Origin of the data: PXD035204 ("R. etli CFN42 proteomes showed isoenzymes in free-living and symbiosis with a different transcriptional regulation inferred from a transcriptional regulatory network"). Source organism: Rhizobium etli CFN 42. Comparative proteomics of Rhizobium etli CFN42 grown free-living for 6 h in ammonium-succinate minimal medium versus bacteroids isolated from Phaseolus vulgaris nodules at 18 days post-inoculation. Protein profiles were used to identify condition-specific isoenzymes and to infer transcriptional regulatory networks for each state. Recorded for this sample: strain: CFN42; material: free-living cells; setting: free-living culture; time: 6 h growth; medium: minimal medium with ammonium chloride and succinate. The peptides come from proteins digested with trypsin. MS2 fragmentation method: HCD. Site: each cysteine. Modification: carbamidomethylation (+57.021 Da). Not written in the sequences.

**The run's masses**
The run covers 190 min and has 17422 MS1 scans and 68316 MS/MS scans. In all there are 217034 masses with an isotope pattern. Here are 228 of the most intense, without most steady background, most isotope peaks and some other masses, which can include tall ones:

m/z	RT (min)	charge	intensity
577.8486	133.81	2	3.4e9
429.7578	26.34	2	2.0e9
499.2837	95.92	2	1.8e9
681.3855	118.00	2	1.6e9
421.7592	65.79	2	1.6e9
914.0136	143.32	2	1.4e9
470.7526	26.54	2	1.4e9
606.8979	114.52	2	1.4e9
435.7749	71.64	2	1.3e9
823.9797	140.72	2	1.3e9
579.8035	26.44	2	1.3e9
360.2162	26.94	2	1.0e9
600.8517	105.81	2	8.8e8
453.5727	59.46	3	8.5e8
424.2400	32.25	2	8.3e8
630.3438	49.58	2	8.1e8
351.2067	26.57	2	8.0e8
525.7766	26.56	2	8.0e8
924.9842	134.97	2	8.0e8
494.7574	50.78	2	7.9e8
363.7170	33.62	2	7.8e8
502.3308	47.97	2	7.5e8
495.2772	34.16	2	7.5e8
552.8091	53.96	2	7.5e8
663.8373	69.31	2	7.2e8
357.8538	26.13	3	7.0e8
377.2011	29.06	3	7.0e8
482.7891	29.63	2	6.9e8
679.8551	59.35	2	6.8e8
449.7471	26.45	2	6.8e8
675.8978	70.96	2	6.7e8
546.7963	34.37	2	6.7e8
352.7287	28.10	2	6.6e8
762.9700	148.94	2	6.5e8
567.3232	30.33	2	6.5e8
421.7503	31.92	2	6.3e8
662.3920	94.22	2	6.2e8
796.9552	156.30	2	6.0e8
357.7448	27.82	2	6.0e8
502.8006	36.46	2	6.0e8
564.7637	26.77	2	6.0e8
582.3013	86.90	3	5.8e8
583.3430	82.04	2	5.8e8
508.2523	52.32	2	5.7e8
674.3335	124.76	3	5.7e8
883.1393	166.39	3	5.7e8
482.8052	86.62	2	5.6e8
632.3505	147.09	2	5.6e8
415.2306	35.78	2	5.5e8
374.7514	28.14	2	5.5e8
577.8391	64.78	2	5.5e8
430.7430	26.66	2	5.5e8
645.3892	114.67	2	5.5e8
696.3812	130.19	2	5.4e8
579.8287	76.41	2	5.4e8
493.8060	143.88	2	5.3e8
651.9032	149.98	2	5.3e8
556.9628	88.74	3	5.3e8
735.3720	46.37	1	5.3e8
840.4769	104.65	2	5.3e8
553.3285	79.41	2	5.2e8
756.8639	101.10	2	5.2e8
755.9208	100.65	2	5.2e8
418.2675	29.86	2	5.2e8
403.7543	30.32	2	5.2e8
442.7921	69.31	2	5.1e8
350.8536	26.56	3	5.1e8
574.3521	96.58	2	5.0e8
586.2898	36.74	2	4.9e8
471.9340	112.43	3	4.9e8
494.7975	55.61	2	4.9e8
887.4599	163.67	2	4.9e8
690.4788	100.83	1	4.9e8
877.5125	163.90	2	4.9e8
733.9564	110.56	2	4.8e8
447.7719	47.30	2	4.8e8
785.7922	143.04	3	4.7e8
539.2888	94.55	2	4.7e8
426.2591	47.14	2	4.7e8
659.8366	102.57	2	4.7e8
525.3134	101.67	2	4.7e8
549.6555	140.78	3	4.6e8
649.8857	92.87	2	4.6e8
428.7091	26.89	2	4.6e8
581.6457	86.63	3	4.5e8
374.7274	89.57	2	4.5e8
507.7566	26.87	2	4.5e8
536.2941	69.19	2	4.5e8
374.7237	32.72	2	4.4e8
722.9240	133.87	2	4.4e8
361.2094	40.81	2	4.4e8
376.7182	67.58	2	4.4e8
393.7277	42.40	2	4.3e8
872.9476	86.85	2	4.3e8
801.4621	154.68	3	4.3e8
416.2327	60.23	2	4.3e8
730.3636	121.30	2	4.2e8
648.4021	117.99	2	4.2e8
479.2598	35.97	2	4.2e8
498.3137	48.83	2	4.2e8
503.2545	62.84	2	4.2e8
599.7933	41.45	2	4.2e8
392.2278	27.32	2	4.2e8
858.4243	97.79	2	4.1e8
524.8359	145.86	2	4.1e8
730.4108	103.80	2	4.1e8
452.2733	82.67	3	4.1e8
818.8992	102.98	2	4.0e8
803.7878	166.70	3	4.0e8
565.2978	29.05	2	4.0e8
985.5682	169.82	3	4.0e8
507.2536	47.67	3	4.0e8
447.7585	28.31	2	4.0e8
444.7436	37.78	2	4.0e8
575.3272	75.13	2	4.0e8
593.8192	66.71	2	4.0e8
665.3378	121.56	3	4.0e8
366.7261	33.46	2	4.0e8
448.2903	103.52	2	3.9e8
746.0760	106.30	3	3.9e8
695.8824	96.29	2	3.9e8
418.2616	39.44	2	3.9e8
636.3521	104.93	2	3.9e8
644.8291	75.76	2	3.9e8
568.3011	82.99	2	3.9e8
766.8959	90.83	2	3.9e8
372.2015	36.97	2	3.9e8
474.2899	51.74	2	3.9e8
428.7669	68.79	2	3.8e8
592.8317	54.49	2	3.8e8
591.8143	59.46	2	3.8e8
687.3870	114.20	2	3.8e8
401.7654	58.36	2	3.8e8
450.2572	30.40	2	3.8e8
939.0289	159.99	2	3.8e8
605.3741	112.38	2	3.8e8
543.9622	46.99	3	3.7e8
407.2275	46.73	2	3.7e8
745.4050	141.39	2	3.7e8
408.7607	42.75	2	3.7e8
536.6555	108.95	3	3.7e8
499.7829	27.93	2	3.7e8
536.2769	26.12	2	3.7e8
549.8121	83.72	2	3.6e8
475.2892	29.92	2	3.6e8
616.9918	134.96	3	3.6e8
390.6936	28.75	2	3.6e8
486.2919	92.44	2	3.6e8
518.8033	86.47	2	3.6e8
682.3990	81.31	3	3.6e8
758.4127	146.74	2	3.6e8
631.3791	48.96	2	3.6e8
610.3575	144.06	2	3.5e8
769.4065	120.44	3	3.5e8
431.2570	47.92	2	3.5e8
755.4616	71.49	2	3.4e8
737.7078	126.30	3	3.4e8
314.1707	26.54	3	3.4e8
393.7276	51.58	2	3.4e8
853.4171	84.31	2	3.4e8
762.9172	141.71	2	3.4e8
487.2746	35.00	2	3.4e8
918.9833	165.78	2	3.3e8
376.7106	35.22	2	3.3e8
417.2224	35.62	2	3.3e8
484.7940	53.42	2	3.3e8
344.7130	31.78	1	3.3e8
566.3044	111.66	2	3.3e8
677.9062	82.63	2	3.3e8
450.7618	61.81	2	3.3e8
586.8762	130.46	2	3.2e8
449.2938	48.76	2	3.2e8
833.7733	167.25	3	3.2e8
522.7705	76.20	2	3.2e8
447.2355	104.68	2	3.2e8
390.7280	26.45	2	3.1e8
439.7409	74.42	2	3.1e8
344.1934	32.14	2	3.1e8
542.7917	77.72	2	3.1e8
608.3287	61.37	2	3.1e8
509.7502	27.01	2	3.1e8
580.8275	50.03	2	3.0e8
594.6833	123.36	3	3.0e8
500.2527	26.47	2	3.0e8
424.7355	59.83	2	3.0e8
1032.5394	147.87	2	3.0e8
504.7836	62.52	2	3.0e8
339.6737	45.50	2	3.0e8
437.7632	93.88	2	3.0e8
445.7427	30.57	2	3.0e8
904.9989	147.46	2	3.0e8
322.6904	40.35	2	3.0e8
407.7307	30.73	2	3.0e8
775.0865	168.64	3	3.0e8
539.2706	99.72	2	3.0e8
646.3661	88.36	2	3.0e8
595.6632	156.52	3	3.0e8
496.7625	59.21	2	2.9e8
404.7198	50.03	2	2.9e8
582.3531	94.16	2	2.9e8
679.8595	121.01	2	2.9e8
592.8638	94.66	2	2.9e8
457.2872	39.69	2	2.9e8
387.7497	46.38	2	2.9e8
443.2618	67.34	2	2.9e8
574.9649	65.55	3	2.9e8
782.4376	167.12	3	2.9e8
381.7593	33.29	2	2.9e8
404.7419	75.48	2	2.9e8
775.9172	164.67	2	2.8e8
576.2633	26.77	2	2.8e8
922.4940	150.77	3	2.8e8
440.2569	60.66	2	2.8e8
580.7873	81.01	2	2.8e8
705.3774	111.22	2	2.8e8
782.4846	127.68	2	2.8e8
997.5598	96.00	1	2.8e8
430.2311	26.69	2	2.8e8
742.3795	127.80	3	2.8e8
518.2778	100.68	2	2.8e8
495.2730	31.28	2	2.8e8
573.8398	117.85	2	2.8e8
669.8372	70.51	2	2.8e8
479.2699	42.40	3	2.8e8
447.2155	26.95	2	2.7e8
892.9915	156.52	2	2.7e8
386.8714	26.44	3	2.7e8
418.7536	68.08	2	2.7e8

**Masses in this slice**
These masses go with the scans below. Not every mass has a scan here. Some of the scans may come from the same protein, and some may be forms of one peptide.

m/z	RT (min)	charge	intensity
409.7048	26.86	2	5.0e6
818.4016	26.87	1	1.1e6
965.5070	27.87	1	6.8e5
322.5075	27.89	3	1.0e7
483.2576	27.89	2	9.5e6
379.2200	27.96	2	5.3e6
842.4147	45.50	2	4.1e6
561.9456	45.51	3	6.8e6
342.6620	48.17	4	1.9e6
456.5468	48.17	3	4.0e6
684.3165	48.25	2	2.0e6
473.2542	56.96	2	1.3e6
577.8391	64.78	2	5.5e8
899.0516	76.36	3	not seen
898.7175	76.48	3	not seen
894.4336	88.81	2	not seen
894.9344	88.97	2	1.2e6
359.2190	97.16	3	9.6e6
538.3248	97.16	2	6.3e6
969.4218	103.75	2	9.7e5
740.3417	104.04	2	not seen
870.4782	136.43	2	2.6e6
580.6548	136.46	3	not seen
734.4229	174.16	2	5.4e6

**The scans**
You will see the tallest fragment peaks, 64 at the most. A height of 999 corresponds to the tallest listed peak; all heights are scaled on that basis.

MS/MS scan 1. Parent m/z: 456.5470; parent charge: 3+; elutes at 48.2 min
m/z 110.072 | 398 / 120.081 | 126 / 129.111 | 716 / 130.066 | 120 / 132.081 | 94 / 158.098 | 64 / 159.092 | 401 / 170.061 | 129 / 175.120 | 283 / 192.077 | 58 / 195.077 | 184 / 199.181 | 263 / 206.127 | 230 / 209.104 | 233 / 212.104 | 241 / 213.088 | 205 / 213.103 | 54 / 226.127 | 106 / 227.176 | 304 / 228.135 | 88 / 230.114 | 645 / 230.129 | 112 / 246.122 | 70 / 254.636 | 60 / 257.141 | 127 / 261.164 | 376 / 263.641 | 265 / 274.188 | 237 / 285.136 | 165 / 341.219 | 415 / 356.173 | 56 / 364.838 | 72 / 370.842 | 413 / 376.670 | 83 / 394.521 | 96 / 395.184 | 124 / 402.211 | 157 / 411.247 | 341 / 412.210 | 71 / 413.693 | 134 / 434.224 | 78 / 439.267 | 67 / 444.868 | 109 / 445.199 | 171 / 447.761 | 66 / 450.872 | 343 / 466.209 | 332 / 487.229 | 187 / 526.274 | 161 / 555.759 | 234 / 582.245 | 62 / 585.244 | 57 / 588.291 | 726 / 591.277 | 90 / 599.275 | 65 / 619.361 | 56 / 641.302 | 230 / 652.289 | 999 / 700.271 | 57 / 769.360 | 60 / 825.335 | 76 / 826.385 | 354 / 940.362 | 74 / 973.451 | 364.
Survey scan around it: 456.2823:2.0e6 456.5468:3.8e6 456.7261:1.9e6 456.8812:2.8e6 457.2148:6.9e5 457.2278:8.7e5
Annotation: 175.120 (y1), 274.188 (y2), 411.247 (y3), 206.127 (y3++), 526.274 (y4), 263.641 (y4++), 641.302 (y5), 769.360 (y6), 826.385 (y7), 413.693 (y7++), 973.451 (y8), 487.229 (y8++), 555.759 (y9++), 370.842 (y9+++), 591.277 (y10++), 394.521 (y10+++), 395.184 (b3), 599.275 (b5), 254.636 (y4-H2O++), 376.670 (y6-NH3++), 825.335 (b7-NH3), 940.362 (b8-NH3), 230.129 (a2), 450.872 (prec-NH3+++), 356.173 (AHF internal), 110.072 (immonium H), 120.081 (immonium F), 159.092 (immonium W)
Proposed sequence: WAHFGQDDHVR (0.99)

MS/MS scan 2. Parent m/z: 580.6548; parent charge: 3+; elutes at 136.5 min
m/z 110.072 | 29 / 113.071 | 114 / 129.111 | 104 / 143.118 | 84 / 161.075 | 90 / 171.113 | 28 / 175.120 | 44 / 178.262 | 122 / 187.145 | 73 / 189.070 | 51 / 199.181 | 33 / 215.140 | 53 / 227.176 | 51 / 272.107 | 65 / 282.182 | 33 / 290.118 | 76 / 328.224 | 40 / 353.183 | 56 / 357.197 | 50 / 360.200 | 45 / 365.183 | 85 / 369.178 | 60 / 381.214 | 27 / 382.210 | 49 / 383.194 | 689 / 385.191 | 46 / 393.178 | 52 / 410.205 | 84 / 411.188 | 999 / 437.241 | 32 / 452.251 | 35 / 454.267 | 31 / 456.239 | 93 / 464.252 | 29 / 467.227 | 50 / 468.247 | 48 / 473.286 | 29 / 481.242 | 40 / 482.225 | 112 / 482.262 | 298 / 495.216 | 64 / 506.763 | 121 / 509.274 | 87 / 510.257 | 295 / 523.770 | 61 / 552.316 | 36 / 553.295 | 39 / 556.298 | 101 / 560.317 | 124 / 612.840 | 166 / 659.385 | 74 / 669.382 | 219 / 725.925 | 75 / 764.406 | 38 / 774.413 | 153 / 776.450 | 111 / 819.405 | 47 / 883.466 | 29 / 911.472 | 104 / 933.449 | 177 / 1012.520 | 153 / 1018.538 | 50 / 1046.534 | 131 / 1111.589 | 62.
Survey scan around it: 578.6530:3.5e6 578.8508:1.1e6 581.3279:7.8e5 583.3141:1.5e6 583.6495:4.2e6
Annotation: 175.120 (y1), 360.200 (y3), 473.286 (y4), 560.317 (y5), 659.385 (y6), 774.413 (y7), 911.472 (y8), 456.239 (y8++), 1012.520 (y9), 506.763 (y9++), 1111.589 (y10), 556.298 (y10++), 612.840 (y11++), 669.382 (y12++), 725.925 (y13++), 776.450 (y14++), 189.070 (b2), 290.118 (b3), 272.107 (b3-H2O), 385.191 (b4-H2O), 161.075 (a2), 328.224 (TLL internal), 110.072 (immonium H)
Proposed sequence: GMTLLLVTHDVSLANR (0.99)

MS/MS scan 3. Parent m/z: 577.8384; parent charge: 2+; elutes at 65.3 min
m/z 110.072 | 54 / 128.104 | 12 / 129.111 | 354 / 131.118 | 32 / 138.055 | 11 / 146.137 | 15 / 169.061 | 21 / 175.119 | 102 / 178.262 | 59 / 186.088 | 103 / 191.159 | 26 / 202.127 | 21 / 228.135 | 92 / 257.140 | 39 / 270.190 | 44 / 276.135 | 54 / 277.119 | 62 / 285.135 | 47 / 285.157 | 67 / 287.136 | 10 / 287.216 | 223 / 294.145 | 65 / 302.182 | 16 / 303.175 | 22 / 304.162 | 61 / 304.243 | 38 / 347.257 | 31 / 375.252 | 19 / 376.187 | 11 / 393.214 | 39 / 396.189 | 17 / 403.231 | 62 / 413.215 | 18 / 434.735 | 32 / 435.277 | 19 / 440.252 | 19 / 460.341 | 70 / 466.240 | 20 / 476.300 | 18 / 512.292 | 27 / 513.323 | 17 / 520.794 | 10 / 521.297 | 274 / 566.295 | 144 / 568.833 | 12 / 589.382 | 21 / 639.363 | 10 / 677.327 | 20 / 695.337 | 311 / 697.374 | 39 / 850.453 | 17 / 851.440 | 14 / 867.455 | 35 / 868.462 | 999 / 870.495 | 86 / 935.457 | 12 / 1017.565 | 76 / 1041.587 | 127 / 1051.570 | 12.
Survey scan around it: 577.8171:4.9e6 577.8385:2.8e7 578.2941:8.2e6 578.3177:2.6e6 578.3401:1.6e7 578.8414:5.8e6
Annotation: 175.119 (y1), 403.231 (y3), 186.088 (b2), 285.157 (b3), 639.363 (y5-NH3), 169.061 (b2-NH3), 568.833 (prec-H2O++)
Proposed sequence: GQVTIPRDLR (0.45)

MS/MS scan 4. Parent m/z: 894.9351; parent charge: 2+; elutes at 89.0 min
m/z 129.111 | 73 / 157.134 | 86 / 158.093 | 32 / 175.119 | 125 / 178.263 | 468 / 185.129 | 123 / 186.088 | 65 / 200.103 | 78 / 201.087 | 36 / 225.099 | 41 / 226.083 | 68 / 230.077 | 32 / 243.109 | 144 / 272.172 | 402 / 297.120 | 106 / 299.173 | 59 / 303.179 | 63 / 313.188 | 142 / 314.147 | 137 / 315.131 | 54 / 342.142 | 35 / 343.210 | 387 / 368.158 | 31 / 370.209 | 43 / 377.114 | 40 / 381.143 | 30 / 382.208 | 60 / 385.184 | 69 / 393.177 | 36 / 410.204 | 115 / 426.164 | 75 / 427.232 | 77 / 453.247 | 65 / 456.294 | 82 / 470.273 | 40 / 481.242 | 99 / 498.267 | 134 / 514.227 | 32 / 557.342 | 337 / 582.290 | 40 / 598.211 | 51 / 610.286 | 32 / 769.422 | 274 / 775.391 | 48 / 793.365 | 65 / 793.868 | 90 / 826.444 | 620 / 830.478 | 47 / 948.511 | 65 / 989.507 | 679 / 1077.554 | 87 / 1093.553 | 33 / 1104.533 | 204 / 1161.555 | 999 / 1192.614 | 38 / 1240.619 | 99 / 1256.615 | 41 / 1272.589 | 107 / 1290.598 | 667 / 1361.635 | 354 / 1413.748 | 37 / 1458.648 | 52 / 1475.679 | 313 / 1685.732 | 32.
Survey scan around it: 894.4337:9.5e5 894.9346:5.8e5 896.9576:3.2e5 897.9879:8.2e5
Annotation: 175.119 (y1), 272.172 (y2), 343.210 (y3), 456.294 (y4), 557.342 (y5), 769.422 (y7), 826.444 (y8), 989.507 (y9), 1104.533 (y10), 1161.555 (y11), 1290.598 (y12), 1361.635 (y13), 1475.679 (y14), 185.129 (b2), 313.188 (b3), 427.232 (b4), 498.267 (b5), 158.093 (y1-NH3), 1272.589 (y12-H2O), 1458.648 (y14-NH3), 793.365 (y15-H2O++), 410.204 (b4-NH3), 481.242 (b5-NH3), 610.286 (b6-NH3), 157.134 (a2), 470.273 (a5), 186.088 (NA internal), 200.103 (AQ internal), 201.087 (AE internal), 243.109 (QN internal), 297.120 (NAE-H2O internal), 314.147 (AQN internal), 315.131 (NAE internal), 385.184 (AQNA internal), 793.868 (y15-H2O++ isotope)
Proposed sequence: LAQNAEGDYGPDTIAPR selected as M+1 (0.99)

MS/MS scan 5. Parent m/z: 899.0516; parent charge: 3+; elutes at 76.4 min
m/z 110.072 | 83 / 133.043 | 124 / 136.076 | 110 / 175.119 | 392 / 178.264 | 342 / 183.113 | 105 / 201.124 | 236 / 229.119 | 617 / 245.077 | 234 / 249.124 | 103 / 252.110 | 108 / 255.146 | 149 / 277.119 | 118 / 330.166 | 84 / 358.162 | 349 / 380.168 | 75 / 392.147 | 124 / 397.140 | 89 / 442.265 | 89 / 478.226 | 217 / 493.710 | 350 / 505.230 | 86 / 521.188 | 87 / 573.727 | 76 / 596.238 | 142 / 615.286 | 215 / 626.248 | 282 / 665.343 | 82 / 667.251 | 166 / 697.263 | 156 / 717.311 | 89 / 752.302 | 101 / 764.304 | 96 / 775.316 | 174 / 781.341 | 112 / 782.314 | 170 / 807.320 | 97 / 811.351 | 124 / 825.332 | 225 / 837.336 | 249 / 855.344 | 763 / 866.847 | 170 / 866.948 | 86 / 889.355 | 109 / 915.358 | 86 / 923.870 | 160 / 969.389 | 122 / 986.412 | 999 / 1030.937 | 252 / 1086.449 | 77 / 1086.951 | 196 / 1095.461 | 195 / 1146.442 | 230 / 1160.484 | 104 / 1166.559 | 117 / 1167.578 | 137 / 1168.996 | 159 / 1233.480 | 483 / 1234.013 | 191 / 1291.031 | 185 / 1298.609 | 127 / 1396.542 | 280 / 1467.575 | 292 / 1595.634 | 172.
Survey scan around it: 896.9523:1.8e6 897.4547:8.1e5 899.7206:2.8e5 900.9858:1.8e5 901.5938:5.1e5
Annotation: 175.119 (y1), 478.226 (y4), 615.286 (y5), 775.316 (y6), 889.355 (y7), 986.412 (y8), 493.710 (y8++), 1146.442 (y9), 573.727 (y9++), 1233.480 (y10), 1396.542 (y11), 1467.575 (y12), 1595.634 (y13), 866.847 (y14++), 923.870 (y15++), 1030.937 (y17++), 1095.461 (y18++), 1168.996 (y19++), 1291.031 (y21++), 229.119 (b2), 358.162 (b3), 505.230 (b4), 1298.609 (b11), 969.389 (y8-NH3), 915.358 (y15-NH3++), 1086.449 (y18-H2O++), 1086.951 (y18-NH3++), 1160.484 (y19-NH3++), 717.311 (b6-H2O), 201.124 (a2), 330.166 (a3), 245.077 (DE internal), 249.124 (EF-CO internal), 252.110 (NH internal), 277.119 (EF internal), 380.168 (NHQ internal), 392.147 (DEF internal), 521.188 (DEFE internal), 110.072 (immonium H), 133.043 (immonium C(cam)), 136.076 (immonium Y)
Proposed sequence: IDEFETINHQAYSCPNCHSTDR selected as M+1 (0.99)

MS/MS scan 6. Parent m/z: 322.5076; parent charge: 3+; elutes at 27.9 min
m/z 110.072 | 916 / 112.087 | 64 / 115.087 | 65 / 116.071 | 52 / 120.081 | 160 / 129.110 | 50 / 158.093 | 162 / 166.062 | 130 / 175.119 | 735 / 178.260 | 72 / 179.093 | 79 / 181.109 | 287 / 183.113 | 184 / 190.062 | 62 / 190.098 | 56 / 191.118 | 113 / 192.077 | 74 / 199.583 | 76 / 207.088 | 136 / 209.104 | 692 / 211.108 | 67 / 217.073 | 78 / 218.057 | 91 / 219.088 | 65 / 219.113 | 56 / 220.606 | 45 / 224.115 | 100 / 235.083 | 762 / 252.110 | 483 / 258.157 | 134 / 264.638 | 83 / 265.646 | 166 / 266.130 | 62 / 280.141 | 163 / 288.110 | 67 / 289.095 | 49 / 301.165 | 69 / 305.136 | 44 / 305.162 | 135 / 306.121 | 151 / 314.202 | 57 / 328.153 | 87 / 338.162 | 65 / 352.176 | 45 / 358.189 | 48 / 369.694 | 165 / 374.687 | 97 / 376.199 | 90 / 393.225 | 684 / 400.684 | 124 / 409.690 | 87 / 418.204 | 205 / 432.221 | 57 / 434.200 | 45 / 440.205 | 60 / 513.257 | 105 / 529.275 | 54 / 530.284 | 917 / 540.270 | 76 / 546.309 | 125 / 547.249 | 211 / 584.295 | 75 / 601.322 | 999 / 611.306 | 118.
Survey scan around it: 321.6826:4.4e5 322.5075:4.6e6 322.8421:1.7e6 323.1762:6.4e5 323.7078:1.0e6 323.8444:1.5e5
Annotation: 175.119 (y1), 393.225 (y3), 530.284 (y4), 265.646 (y4++), 601.322 (y5), 301.165 (y5++), 369.694 (y6++), 158.093 (y1-NH3), 305.162 (y2-NH3), 376.199 (y3-NH3), 513.257 (y4-NH3), 584.295 (y5-NH3), 418.204 (y7-NH3++), 211.108 (b2-NH3), 181.109 (HA-CO internal), 191.118 (AF-CO internal), 209.104 (HA internal), 219.113 (AF internal), 224.115 (NH-CO internal), 252.110 (NH internal), 280.141 (AHA internal), 110.072 (immonium H), 112.087 (immonium R-NH3), 120.081 (immonium F)
Proposed sequence: LNHAHAFR (0.99)

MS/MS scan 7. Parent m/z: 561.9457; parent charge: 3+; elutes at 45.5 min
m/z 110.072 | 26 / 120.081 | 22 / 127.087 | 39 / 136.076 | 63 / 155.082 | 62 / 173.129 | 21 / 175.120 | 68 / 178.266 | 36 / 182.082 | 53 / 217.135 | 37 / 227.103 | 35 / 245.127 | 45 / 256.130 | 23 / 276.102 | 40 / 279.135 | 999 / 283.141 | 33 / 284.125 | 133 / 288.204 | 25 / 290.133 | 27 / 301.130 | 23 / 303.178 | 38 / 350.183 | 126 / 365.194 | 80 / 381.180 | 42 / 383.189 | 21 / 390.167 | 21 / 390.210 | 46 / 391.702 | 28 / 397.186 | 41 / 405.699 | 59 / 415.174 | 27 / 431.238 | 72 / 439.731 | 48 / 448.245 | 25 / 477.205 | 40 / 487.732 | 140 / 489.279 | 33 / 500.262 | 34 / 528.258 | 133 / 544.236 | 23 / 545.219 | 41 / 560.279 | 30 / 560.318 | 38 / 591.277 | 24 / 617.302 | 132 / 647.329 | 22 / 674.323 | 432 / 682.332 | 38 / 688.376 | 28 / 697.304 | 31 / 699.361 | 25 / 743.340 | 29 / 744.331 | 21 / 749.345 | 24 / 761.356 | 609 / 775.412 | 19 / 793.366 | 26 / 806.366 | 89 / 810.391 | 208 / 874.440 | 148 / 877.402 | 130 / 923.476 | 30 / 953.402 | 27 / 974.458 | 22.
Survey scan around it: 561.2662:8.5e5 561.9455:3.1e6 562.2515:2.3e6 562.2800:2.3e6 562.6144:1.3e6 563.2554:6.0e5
Annotation: 175.120 (y1), 303.178 (y2), 431.238 (y3), 560.279 (y4), 617.302 (y5), 674.323 (y6), 761.356 (y7), 381.180 (y7++), 874.440 (y8), 365.194 (b3), 528.258 (b4), 682.332 (b6), 810.391 (b7), 405.699 (b7++), 923.476 (b8), 743.340 (y7-H2O), 744.331 (y7-NH3), 793.366 (b7-NH3), 397.186 (b7-NH3++), 500.262 (a4), 127.087 (PG-CO internal), 155.082 (PG internal), 283.141 (PGQ internal), 301.130 (HY internal), 415.174 (NHY internal), 110.072 (immonium H), 136.076 (immonium Y)
Proposed sequence: LNHYPGQLSGGEQQR (0.99)

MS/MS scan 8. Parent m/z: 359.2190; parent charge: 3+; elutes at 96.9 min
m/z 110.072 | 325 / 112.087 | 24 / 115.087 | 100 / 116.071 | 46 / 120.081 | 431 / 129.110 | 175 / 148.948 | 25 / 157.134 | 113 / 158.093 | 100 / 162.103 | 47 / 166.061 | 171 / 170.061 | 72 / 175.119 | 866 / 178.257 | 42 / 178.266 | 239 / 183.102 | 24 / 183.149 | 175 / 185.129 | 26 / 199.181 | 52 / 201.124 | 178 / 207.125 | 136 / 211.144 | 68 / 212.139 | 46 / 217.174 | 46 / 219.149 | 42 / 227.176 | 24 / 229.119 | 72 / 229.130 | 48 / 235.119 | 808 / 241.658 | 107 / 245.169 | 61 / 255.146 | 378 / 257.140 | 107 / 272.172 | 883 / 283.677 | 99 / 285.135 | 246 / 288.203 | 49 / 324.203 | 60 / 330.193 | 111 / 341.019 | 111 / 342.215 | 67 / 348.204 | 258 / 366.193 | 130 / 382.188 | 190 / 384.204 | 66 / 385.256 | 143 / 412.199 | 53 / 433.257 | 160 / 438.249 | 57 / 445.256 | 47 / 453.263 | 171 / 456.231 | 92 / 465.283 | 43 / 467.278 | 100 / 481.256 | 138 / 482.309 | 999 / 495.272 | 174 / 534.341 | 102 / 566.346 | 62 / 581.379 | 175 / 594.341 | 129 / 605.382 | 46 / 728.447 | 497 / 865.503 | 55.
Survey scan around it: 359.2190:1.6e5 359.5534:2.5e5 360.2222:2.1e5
Annotation: 175.119 (y1), 272.172 (y2), 385.256 (y3), 482.309 (y4), 241.658 (y4++), 581.379 (y5), 728.447 (y6), 865.503 (y7), 433.257 (y7++), 211.144 (b2), 348.204 (b3), 495.272 (b4), 594.341 (b5), 158.093 (y1-NH3), 255.146 (y2-NH3), 465.283 (y4-NH3), 330.193 (b3-H2O), 183.149 (a2), 467.278 (a4), 566.346 (a5), 207.125 (PH-CO internal), 235.119 (PH internal), 257.140 (HF-CO internal), 285.135 (HF internal), 382.188 (PHF internal), 384.204 (HFV internal), 481.256 (PHFV internal), 110.072 (immonium H), 112.087 (immonium R-NH3), 120.081 (immonium F)
Proposed sequence: IPHFVPLPR (0.99)

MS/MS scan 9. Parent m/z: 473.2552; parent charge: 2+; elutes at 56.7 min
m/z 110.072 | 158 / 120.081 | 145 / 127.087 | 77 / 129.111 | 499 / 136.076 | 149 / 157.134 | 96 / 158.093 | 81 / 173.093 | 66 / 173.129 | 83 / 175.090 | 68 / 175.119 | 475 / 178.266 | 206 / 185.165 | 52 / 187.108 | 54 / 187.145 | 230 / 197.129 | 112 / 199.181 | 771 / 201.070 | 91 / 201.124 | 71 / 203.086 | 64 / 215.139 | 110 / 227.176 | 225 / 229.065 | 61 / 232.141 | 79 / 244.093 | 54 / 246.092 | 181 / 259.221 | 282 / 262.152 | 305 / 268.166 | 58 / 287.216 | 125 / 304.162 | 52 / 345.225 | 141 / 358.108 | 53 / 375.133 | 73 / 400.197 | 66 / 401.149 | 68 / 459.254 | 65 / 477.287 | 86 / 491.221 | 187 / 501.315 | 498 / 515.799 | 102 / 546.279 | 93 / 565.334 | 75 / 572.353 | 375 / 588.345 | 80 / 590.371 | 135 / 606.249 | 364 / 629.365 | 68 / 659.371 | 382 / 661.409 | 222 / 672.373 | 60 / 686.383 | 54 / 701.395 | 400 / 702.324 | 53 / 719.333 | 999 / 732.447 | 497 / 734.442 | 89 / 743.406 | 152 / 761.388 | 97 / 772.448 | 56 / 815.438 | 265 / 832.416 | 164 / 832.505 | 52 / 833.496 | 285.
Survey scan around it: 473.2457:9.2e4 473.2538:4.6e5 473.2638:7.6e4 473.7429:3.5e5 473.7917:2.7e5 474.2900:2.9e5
Annotation: 175.119 (y1), 262.152 (y2), 491.221 (y4), 606.249 (y5), 719.333 (y6), 832.416 (y7), 227.176 (b2), 158.093 (y1-NH3), 199.181 (a2)
Proposed sequence: LIIDNDSR (0.95)
Probably mixed in: MNEAGVLGR, charge 2, m/z 473.74; its peaks: 232.141 (y2), 246.092 (b2), 345.225 (y3), 375.133 (b3), 501.315 (y5), 572.353 (y6), 701.395 (y7), 815.438 (y8)

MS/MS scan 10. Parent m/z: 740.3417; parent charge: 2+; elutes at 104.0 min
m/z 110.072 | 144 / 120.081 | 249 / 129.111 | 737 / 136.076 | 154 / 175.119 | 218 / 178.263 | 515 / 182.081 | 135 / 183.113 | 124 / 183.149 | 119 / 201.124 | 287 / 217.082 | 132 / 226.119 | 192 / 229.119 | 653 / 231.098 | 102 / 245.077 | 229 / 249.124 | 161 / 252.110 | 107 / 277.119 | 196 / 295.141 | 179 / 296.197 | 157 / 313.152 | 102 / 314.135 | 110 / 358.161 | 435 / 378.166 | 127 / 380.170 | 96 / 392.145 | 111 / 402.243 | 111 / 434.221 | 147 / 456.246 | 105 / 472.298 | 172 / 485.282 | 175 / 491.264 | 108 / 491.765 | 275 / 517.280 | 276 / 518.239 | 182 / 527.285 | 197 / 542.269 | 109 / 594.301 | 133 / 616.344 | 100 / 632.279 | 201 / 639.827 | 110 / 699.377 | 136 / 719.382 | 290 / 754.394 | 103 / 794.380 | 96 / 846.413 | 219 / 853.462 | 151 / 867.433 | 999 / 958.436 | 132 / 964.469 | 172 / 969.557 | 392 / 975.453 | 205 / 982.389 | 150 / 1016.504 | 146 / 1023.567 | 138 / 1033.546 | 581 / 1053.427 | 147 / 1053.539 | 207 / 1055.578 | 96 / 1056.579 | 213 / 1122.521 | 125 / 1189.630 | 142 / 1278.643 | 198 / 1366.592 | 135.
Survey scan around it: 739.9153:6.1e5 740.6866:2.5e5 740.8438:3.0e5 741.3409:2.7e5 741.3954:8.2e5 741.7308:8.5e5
Annotation: 182.081 (y1), 518.239 (y4), 632.279 (y5), 846.413 (y7), 975.453 (y8), 1122.521 (y9), 1366.592 (y11), 229.119 (b2), 358.161 (b3), 958.436 (y8-NH3), 201.124 (a2), 378.166 (FET internal), 380.170 (NHQ internal), 392.145 (DEF internal), 110.072 (immonium H), 120.081 (immonium F), 136.076 (immonium Y)
Proposed sequence: IDEFETINHQAY (0.99)

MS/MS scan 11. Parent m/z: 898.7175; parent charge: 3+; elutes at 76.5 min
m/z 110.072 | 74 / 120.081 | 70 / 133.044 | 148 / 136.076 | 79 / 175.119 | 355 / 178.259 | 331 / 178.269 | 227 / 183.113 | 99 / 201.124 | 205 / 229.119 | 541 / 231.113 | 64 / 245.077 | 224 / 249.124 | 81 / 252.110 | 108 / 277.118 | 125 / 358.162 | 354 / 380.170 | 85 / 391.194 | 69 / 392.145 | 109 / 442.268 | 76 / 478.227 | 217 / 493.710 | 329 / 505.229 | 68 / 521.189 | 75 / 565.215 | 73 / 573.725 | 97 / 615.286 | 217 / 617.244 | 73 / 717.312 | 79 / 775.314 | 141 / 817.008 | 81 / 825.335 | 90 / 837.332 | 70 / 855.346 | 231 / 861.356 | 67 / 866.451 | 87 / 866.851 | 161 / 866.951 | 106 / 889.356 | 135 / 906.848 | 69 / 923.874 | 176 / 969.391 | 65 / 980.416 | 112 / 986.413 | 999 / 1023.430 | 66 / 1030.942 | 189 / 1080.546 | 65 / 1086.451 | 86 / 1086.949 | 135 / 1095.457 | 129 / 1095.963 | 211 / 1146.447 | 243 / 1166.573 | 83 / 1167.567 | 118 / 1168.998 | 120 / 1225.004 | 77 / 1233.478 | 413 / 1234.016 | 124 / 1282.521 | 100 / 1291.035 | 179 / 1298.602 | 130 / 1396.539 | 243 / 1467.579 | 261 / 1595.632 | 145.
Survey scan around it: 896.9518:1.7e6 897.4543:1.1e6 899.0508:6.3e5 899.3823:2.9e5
Against scan 10, this peptide measures about 1214.46 Da heavier. Shared peaks include that scan's b2 and b3. Shifted by that mass: that scan's y1 to 1396.539 (y11 here).
Annotation: 175.119 (y1), 391.194 (y3), 478.227 (y4), 615.286 (y5), 775.314 (y6), 889.356 (y7), 986.413 (y8), 493.710 (y8++), 1146.447 (y9), 573.725 (y9++), 1233.478 (y10), 617.244 (y10++), 1396.539 (y11), 1467.579 (y12), 1595.632 (y13), 866.851 (y14++), 923.874 (y15++), 980.416 (y16++), 1030.942 (y17++), 1095.457 (y18++), 1168.998 (y19++), 1291.035 (y21++), 229.119 (b2), 358.162 (b3), 505.229 (b4), 1298.602 (b11), 969.391 (y8-NH3), 565.215 (y9-NH3++), 1086.451 (y18-H2O++), 1086.949 (y18-NH3++), 1225.004 (y20-NH3++), 1282.521 (y21-NH3++), 717.312 (b6-H2O), 201.124 (a2), 245.077 (DE internal), 249.124 (EF-CO internal), 252.110 (NH internal), 277.118 (EF internal), 380.170 (NHQ internal), 392.145 (DEF internal), 521.189 (DEFE internal), 110.072 (immonium H), 120.081 (immonium F), 133.044 (immonium C(cam)), 136.076 (immonium Y), 1095.963 (y18++ isotope)
Proposed sequence: IDEFETINHQAYSCPNCHSTDR (0.99)

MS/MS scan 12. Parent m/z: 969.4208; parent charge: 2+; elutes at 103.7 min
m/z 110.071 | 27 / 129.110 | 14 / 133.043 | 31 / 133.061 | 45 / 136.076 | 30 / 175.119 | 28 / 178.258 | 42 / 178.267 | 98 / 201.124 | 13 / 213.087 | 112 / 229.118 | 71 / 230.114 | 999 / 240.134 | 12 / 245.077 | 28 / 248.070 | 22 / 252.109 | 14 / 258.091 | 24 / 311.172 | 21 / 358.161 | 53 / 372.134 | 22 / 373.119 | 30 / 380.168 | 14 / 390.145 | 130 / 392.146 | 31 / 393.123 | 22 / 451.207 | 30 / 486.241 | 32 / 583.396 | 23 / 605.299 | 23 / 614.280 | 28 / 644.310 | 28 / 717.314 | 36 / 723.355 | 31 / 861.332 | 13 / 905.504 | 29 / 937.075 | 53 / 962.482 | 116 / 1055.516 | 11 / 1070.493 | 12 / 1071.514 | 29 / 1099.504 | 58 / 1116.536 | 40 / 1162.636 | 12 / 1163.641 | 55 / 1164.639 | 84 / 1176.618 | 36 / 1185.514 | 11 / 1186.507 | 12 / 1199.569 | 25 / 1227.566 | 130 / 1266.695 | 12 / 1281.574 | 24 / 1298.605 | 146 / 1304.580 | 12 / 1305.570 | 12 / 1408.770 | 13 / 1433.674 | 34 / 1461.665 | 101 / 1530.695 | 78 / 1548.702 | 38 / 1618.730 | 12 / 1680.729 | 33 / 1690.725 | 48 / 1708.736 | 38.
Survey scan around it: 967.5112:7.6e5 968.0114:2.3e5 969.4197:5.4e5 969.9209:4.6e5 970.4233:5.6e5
Against scan 10, the neutral mass is about 458.16 Da heavier. The peaks in common include that scan's b2 and b3. Moved by the same mass: that scan's y7 to 1304.580 (y11 here).
Annotation: 133.061 (y1), 230.114 (y2), 390.145 (y3), 1304.580 (y11), 717.314 (y12++), 229.118 (b2), 358.161 (b3), 1099.504 (b9), 1227.566 (b10), 614.280 (b10++), 1298.605 (b11), 1461.665 (b12), 1548.702 (b13), 1708.736 (b14), 213.087 (y2-NH3), 372.134 (y3-H2O), 373.119 (y3-NH3), 1185.514 (y10-H2O), 1186.507 (y10-NH3), 1281.574 (b11-NH3), 1530.695 (b13-H2O), 1690.725 (b14-H2O), 201.124 (a2), 1071.514 (a9), 1199.569 (a10), 1433.674 (a12), 1680.729 (a14), 245.077 (DE internal), 248.070 (SC internal), 252.109 (NH internal), 258.091 (CP internal), 380.168 (NHQ internal), 392.146 (DEF internal), 451.207 (NHQA internal), 110.071 (immonium H), 133.043 (immonium C(cam)), 136.076 (immonium Y)
Proposed sequence: IDEFETINHQAYSCPN (0.99)

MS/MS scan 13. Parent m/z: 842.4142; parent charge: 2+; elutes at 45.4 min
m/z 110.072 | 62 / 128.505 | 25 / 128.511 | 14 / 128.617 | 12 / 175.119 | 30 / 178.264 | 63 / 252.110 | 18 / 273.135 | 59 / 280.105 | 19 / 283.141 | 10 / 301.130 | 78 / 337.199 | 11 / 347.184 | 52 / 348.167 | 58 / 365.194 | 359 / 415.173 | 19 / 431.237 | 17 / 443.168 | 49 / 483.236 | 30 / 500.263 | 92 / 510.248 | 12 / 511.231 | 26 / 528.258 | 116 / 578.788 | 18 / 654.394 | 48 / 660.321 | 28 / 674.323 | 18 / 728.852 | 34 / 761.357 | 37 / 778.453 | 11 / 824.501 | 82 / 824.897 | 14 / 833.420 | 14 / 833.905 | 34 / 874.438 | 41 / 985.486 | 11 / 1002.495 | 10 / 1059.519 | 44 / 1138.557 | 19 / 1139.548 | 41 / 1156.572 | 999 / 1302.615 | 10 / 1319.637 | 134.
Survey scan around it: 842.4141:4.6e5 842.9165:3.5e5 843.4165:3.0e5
Same neutral mass as scan 7, in a different charge state and at about the same time. Shared peaks include scan 7's b3, b4, y1, y3, y6, y7 and y8.
Annotation: 175.119 (y1), 431.237 (y3), 674.323 (y6), 761.357 (y7), 874.438 (y8), 1002.495 (y9), 1059.519 (y10), 1156.572 (y11), 578.788 (y11++), 1319.637 (y12), 660.321 (y12++), 728.852 (y13++), 365.194 (b3), 528.258 (b4), 1138.557 (y11-H2O), 1139.548 (y11-NH3), 1302.615 (y12-NH3), 347.184 (b3-H2O), 348.167 (b3-NH3), 510.248 (b4-H2O), 511.231 (b4-NH3), 337.199 (a3), 500.263 (a4), 833.905 (prec-NH3++), 252.110 (NH internal), 273.135 (HY-CO internal), 283.141 (PGQ internal), 301.130 (HY internal), 415.173 (NHY internal), 110.072 (immonium H)
Proposed sequence: LNHYPGQLSGGEQQR (0.99)

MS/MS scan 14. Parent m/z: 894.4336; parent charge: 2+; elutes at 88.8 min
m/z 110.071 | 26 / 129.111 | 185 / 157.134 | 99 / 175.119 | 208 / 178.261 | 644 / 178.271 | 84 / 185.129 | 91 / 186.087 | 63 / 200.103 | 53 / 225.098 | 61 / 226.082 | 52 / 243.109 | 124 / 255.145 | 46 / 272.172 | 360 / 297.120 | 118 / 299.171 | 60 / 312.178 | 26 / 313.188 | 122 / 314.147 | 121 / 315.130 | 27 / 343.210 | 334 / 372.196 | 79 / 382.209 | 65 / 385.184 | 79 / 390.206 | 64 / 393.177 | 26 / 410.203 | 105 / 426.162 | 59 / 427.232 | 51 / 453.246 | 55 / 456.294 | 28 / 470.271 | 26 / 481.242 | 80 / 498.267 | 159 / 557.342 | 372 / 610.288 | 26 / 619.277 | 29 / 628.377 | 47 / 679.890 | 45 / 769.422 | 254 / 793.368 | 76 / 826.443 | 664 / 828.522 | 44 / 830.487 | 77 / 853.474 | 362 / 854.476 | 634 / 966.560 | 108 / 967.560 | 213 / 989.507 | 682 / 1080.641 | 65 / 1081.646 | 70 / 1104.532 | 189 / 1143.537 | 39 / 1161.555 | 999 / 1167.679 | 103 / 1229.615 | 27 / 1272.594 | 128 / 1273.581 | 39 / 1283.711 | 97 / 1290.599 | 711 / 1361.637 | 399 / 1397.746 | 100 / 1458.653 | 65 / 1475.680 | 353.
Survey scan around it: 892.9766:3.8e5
Annotation: 175.119 (y1), 272.172 (y2), 343.210 (y3), 456.294 (y4), 557.342 (y5), 769.422 (y7), 826.443 (y8), 989.507 (y9), 1104.532 (y10), 1161.555 (y11), 1290.599 (y12), 1361.637 (y13), 1475.680 (y14), 185.129 (b2), 313.188 (b3), 427.232 (b4), 498.267 (b5), 255.145 (y2-NH3), 1143.537 (y11-H2O), 1272.594 (y12-H2O), 1273.581 (y12-NH3), 1458.653 (y14-NH3), 793.368 (y15-H2O++), 410.203 (b4-NH3), 481.242 (b5-NH3), 610.288 (b6-NH3), 157.134 (a2), 470.271 (a5), 186.087 (NA internal), 200.103 (AQ internal), 243.109 (QN internal), 297.120 (NAE-H2O internal), 314.147 (AQN internal), 315.130 (NAE internal), 385.184 (AQNA internal)
Proposed sequence: LAQNAEGDYGPDTIAPR (0.99)

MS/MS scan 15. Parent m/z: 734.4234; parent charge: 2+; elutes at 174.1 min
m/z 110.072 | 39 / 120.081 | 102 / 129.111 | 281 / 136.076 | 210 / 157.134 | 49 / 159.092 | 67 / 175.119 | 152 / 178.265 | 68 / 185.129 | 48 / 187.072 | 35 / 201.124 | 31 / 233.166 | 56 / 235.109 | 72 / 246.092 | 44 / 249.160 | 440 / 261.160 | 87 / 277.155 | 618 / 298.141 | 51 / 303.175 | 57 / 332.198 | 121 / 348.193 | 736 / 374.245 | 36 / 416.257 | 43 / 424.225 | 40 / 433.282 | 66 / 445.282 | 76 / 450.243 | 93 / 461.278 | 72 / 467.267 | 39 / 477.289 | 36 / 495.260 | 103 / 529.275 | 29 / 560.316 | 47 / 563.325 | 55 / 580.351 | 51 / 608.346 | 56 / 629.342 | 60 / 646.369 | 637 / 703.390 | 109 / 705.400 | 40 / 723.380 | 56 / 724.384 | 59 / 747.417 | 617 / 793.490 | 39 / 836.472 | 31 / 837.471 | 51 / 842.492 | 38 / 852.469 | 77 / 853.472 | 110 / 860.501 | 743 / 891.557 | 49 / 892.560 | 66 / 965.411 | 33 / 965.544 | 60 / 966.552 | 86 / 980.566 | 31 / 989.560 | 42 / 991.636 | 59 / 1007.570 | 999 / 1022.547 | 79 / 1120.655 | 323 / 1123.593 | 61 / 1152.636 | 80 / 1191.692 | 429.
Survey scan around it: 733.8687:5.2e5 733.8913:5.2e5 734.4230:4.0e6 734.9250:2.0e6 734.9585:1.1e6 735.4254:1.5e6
Annotation: 175.119 (y1), 303.175 (y2), 450.243 (y3), 646.369 (y5), 747.417 (y6), 860.501 (y7), 1007.570 (y8), 1120.655 (y9), 1191.692 (y10), 277.155 (b2), 348.193 (b3), 461.278 (b4), 608.346 (b5), 629.342 (y5-NH3), 842.492 (y7-H2O), 989.560 (y8-H2O), 249.160 (a2), 433.282 (a4), 580.351 (a5), 157.134 (AL-CO internal), 185.129 (AL internal), 233.166 (LF-CO internal), 235.109 (YA internal), 261.160 (LF internal), 332.198 (ALF internal), 374.245 (LFL internal), 445.282 (ALFL internal), 495.260 (YALF internal), 120.081 (immonium F), 136.076 (immonium Y)
Proposed sequence: LYALFLTPVFQR (0.99)

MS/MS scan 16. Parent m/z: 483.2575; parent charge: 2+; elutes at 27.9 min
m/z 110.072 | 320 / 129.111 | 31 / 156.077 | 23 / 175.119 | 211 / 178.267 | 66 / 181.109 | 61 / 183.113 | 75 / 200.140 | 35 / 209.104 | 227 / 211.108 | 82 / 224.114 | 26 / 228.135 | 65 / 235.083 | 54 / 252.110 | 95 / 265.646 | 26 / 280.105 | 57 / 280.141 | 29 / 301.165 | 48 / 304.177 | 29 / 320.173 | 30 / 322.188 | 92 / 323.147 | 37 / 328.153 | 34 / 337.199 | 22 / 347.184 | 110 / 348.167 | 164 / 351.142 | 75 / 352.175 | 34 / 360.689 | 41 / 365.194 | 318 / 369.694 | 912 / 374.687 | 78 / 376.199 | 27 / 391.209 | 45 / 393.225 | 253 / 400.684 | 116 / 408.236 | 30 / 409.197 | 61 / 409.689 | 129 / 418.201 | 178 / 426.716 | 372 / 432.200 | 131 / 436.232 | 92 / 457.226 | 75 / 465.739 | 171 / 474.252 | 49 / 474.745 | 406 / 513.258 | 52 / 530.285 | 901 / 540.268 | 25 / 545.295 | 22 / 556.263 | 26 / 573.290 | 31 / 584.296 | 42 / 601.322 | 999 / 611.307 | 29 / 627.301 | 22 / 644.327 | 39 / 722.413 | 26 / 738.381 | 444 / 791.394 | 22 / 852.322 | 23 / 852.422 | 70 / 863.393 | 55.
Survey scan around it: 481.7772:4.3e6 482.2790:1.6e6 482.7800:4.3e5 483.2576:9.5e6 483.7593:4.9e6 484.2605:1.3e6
The same neutral mass as scan 6, at another charge and at about the same time. Shared peaks include that scan's y1, y3, y4, y4++, y5, y5++ and y6++.
Annotation: 175.119 (y1), 322.188 (y2), 393.225 (y3), 530.285 (y4), 265.646 (y4++), 601.322 (y5), 301.165 (y5++), 738.381 (y6), 369.694 (y6++), 852.422 (y7), 426.716 (y7++), 228.135 (b2), 365.194 (b3), 436.232 (b4), 573.290 (b5), 644.327 (b6), 791.394 (b7), 304.177 (y2-H2O), 376.199 (y3-NH3), 513.258 (y4-NH3), 584.296 (y5-NH3), 418.201 (y7-NH3++), 211.108 (b2-NH3), 347.184 (b3-H2O), 348.167 (b3-NH3), 556.263 (b5-NH3), 627.301 (b6-NH3), 200.140 (a2), 337.199 (a3), 408.236 (a4), 545.295 (a5), 474.252 (prec-H2O++), 474.745 (prec-NH3++), 181.109 (HA-CO internal), 209.104 (HA internal), 224.114 (NH-CO internal), 252.110 (NH internal), 280.141 (AHA internal), 323.147 (NHA internal), 110.072 (immonium H)
Proposed sequence: LNHAHAFR (0.99)

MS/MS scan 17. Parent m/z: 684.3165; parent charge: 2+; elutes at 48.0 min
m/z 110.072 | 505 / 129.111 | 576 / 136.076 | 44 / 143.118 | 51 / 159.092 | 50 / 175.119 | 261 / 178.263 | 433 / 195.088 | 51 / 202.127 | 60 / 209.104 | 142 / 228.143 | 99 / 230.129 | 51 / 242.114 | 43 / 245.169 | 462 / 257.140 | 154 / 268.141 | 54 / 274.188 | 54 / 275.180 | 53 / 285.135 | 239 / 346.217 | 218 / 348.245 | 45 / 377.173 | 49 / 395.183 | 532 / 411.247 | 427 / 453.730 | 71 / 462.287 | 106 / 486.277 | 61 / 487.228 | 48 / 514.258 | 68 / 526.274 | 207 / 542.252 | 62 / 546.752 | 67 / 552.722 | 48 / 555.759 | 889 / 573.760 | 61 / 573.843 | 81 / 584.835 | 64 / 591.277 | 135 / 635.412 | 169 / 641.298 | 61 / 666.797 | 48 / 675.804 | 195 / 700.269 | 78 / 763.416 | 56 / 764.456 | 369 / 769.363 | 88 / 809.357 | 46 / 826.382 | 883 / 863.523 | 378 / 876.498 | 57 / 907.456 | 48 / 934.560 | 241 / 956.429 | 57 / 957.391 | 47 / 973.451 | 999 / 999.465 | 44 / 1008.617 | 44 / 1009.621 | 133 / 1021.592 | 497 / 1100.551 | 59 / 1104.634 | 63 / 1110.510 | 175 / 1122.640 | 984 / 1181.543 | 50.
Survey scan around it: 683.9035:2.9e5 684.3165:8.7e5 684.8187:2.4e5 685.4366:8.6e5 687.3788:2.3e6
Same neutral mass as scan 1, at another charge and at about the same time. The peaks in common include scan 1's y4, y5, y6, y7, y8, y8++, y9++ and y10++.
Annotation: 175.119 (y1), 274.188 (y2), 411.247 (y3), 526.274 (y4), 641.298 (y5), 769.363 (y6), 826.382 (y7), 973.451 (y8), 487.228 (y8++), 1110.510 (y9), 555.759 (y9++), 1181.543 (y10), 591.277 (y10++), 395.183 (b3), 542.252 (b4), 957.391 (b8), 809.357 (y7-NH3), 956.429 (y8-NH3), 546.752 (y9-H2O++), 377.173 (b3-H2O), 230.129 (a2), 514.258 (a4), 675.804 (prec-NH3++), 209.104 (AH internal), 257.140 (HF-CO internal), 285.135 (HF internal), 110.072 (immonium H), 159.092 (immonium W)
Proposed sequence: WAHFGQDDHVR (0.99)

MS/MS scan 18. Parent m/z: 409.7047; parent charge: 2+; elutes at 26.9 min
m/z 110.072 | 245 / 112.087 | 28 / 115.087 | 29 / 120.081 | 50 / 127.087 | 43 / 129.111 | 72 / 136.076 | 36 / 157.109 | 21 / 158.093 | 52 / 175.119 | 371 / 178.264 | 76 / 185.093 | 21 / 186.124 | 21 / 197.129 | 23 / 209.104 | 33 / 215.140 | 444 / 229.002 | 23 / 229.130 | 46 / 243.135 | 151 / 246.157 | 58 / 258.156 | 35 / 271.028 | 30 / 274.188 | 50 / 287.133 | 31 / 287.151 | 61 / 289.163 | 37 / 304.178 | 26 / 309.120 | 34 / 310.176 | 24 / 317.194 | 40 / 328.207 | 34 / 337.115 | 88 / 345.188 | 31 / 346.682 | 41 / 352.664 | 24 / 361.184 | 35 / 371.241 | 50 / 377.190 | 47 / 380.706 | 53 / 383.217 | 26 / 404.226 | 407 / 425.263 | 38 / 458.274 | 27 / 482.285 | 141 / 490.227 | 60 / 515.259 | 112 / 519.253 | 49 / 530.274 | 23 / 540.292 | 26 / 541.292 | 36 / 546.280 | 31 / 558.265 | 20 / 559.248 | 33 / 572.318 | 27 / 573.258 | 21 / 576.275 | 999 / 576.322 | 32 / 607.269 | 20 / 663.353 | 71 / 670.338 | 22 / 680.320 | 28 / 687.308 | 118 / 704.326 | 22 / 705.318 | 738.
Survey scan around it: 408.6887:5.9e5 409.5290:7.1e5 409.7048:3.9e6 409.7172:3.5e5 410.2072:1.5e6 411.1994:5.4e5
Annotation: 175.119 (y1), 246.157 (y2), 317.194 (y3), 404.226 (y4), 519.253 (y5), 576.275 (y6), 705.318 (y7), 243.135 (b2), 573.258 (b6), 157.109 (y1-H2O), 158.093 (y1-NH3), 229.130 (y2-NH3), 558.265 (y6-H2O), 559.248 (y6-NH3), 687.308 (y7-H2O), 215.140 (a2), 112.087 (immonium R-NH3)
Proposed sequence: IEGDSAAR (0.99)

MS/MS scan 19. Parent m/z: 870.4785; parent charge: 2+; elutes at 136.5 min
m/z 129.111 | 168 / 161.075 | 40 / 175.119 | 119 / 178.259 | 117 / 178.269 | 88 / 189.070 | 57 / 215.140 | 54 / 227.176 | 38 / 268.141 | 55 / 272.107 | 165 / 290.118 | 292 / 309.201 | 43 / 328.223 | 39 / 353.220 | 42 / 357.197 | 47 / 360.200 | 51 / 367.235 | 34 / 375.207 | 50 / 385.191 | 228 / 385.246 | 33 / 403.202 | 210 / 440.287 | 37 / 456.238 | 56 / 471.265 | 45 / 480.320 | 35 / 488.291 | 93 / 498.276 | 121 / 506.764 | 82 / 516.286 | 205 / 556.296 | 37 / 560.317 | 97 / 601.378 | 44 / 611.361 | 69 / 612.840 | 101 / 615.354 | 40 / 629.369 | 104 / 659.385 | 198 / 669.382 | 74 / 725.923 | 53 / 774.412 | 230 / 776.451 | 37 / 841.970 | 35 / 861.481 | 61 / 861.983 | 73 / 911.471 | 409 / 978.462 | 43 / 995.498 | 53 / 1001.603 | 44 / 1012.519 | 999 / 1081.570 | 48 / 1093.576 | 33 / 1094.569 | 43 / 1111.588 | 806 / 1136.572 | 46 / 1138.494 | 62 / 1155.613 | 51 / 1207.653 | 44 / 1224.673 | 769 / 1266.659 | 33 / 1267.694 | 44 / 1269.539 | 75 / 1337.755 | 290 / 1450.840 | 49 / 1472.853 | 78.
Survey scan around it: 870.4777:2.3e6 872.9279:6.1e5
The same neutral mass as scan 2, in a different charge state and at about the same time. The peaks in common include that scan's y9, y9++, y10, y10++, y11++, y12++, y13++ and y14++.
Annotation: 175.119 (y1), 360.200 (y3), 560.317 (y5), 659.385 (y6), 774.412 (y7), 911.471 (y8), 456.238 (y8++), 1012.519 (y9), 506.764 (y9++), 1111.588 (y10), 556.296 (y10++), 1224.673 (y11), 612.840 (y11++), 1337.755 (y12), 669.382 (y12++), 1450.840 (y13), 725.923 (y13++), 776.451 (y14++), 841.970 (y15++), 189.070 (b2), 290.118 (b3), 403.202 (b4), 516.286 (b5), 629.369 (b6), 1081.570 (b10), 995.498 (y9-NH3), 1093.576 (y10-H2O), 1094.569 (y10-NH3), 1207.653 (y11-NH3), 272.107 (b3-H2O), 385.191 (b4-H2O), 498.276 (b5-H2O), 611.361 (b6-H2O), 161.075 (a2), 375.207 (a4), 488.291 (a5), 601.378 (a6), 861.481 (prec-H2O++), 215.140 (TL internal), 227.176 (LL internal), 328.223 (TLL internal), 861.983 (prec-H2O++ isotope)
Proposed sequence: GMTLLLVTHDVSLANR (0.99)

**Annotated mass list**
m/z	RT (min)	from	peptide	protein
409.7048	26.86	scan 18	IEGDSAAR	ABC transporter, ATP-binding protein (Involved in lysophospholipase L1 biosynthesis) (Q2K3A3)
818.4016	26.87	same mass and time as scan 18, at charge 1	IEGDSAAR	ABC transporter, ATP-binding protein (Involved in lysophospholipase L1 biosynthesis) (Q2K3A3)
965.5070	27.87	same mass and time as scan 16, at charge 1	LNHAHAFR	Hypothetical conserved protein (Q2KB37)
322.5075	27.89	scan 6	LNHAHAFR	Hypothetical conserved protein (Q2KB37)
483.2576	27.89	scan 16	LNHAHAFR	Hypothetical conserved protein (Q2KB37)
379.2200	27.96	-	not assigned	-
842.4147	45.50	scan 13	LNHYPGQLSGGEQQR	ABC transporter, ATP-binding protein (Involved in lysophospholipase L1 biosynthesis) (Q2K3A3)
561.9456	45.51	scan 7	LNHYPGQLSGGEQQR	ABC transporter, ATP-binding protein (Involved in lysophospholipase L1 biosynthesis) (Q2K3A3)
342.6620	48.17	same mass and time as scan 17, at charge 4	WAHFGQDDHVR	Hypothetical conserved protein (Q2KB37)
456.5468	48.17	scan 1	WAHFGQDDHVR	Hypothetical conserved protein (Q2KB37)
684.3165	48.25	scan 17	WAHFGQDDHVR	Hypothetical conserved protein (Q2KB37)
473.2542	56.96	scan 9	LIIDNDSR	Recombinase protein, phage integrase family (Q2KDM1)
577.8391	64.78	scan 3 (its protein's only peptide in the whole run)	GQVTIPRDLR (only a guess)	Putative transcriptional regulator protein (B3PYZ2), if the peptide is right (rests on one peptide)
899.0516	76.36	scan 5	IDEFETINHQAYSCPNCHSTDR selected as M+1	Hypothetical conserved protein (Q2KB37)
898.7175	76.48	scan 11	IDEFETINHQAYSCPNCHSTDR	Hypothetical conserved protein (Q2KB37)
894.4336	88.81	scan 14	LAQNAEGDYGPDTIAPR	Recombinase protein, phage integrase family (Q2KDM1)
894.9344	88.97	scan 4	LAQNAEGDYGPDTIAPR selected as M+1	Recombinase protein, phage integrase family (Q2KDM1)
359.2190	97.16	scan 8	IPHFVPLPR	Hypothetical conserved protein (Q2KB37)
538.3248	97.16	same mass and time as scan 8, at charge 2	IPHFVPLPR	Hypothetical conserved protein (Q2KB37)
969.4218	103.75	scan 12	IDEFETINHQAYSCPN	Hypothetical conserved protein (Q2KB37)
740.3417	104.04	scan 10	IDEFETINHQAY	Hypothetical conserved protein (Q2KB37)
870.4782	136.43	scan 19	GMTLLLVTHDVSLANR	ABC transporter, ATP-binding protein (Involved in lysophospholipase L1 biosynthesis) (Q2K3A3)
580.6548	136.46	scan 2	GMTLLLVTHDVSLANR	ABC transporter, ATP-binding protein (Involved in lysophospholipase L1 biosynthesis) (Q2K3A3)
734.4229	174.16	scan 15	LYALFLTPVFQR	Hypothetical conserved protein (Q2KB37)

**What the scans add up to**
- Scans 1, 5, 6, 8, 10, 11, 12, 15, 16 and 17: 7 peptides of Hypothetical conserved protein (RHE_CH01142, Q2KB37). These scans cover residues 14-22, 37-58, 61-80 and 186-196 of its 259 residues.
- Scans 2, 7, 13, 18 and 19: 3 peptides of ABC transporter, ATP-binding protein (Involved in lysophospholipase L1 biosynthesis) (RHE_CH03938, Q2K3A3). These scans cover residues 137-151, 194-209 and 221-228 of its 235 residues.
- Scans 4, 9 and 14: 2 peptides of Recombinase protein, phage integrase family (RHE_CH00241, Q2KDM1). These scans cover residues 150-157 and 175-191 of its 527 residues.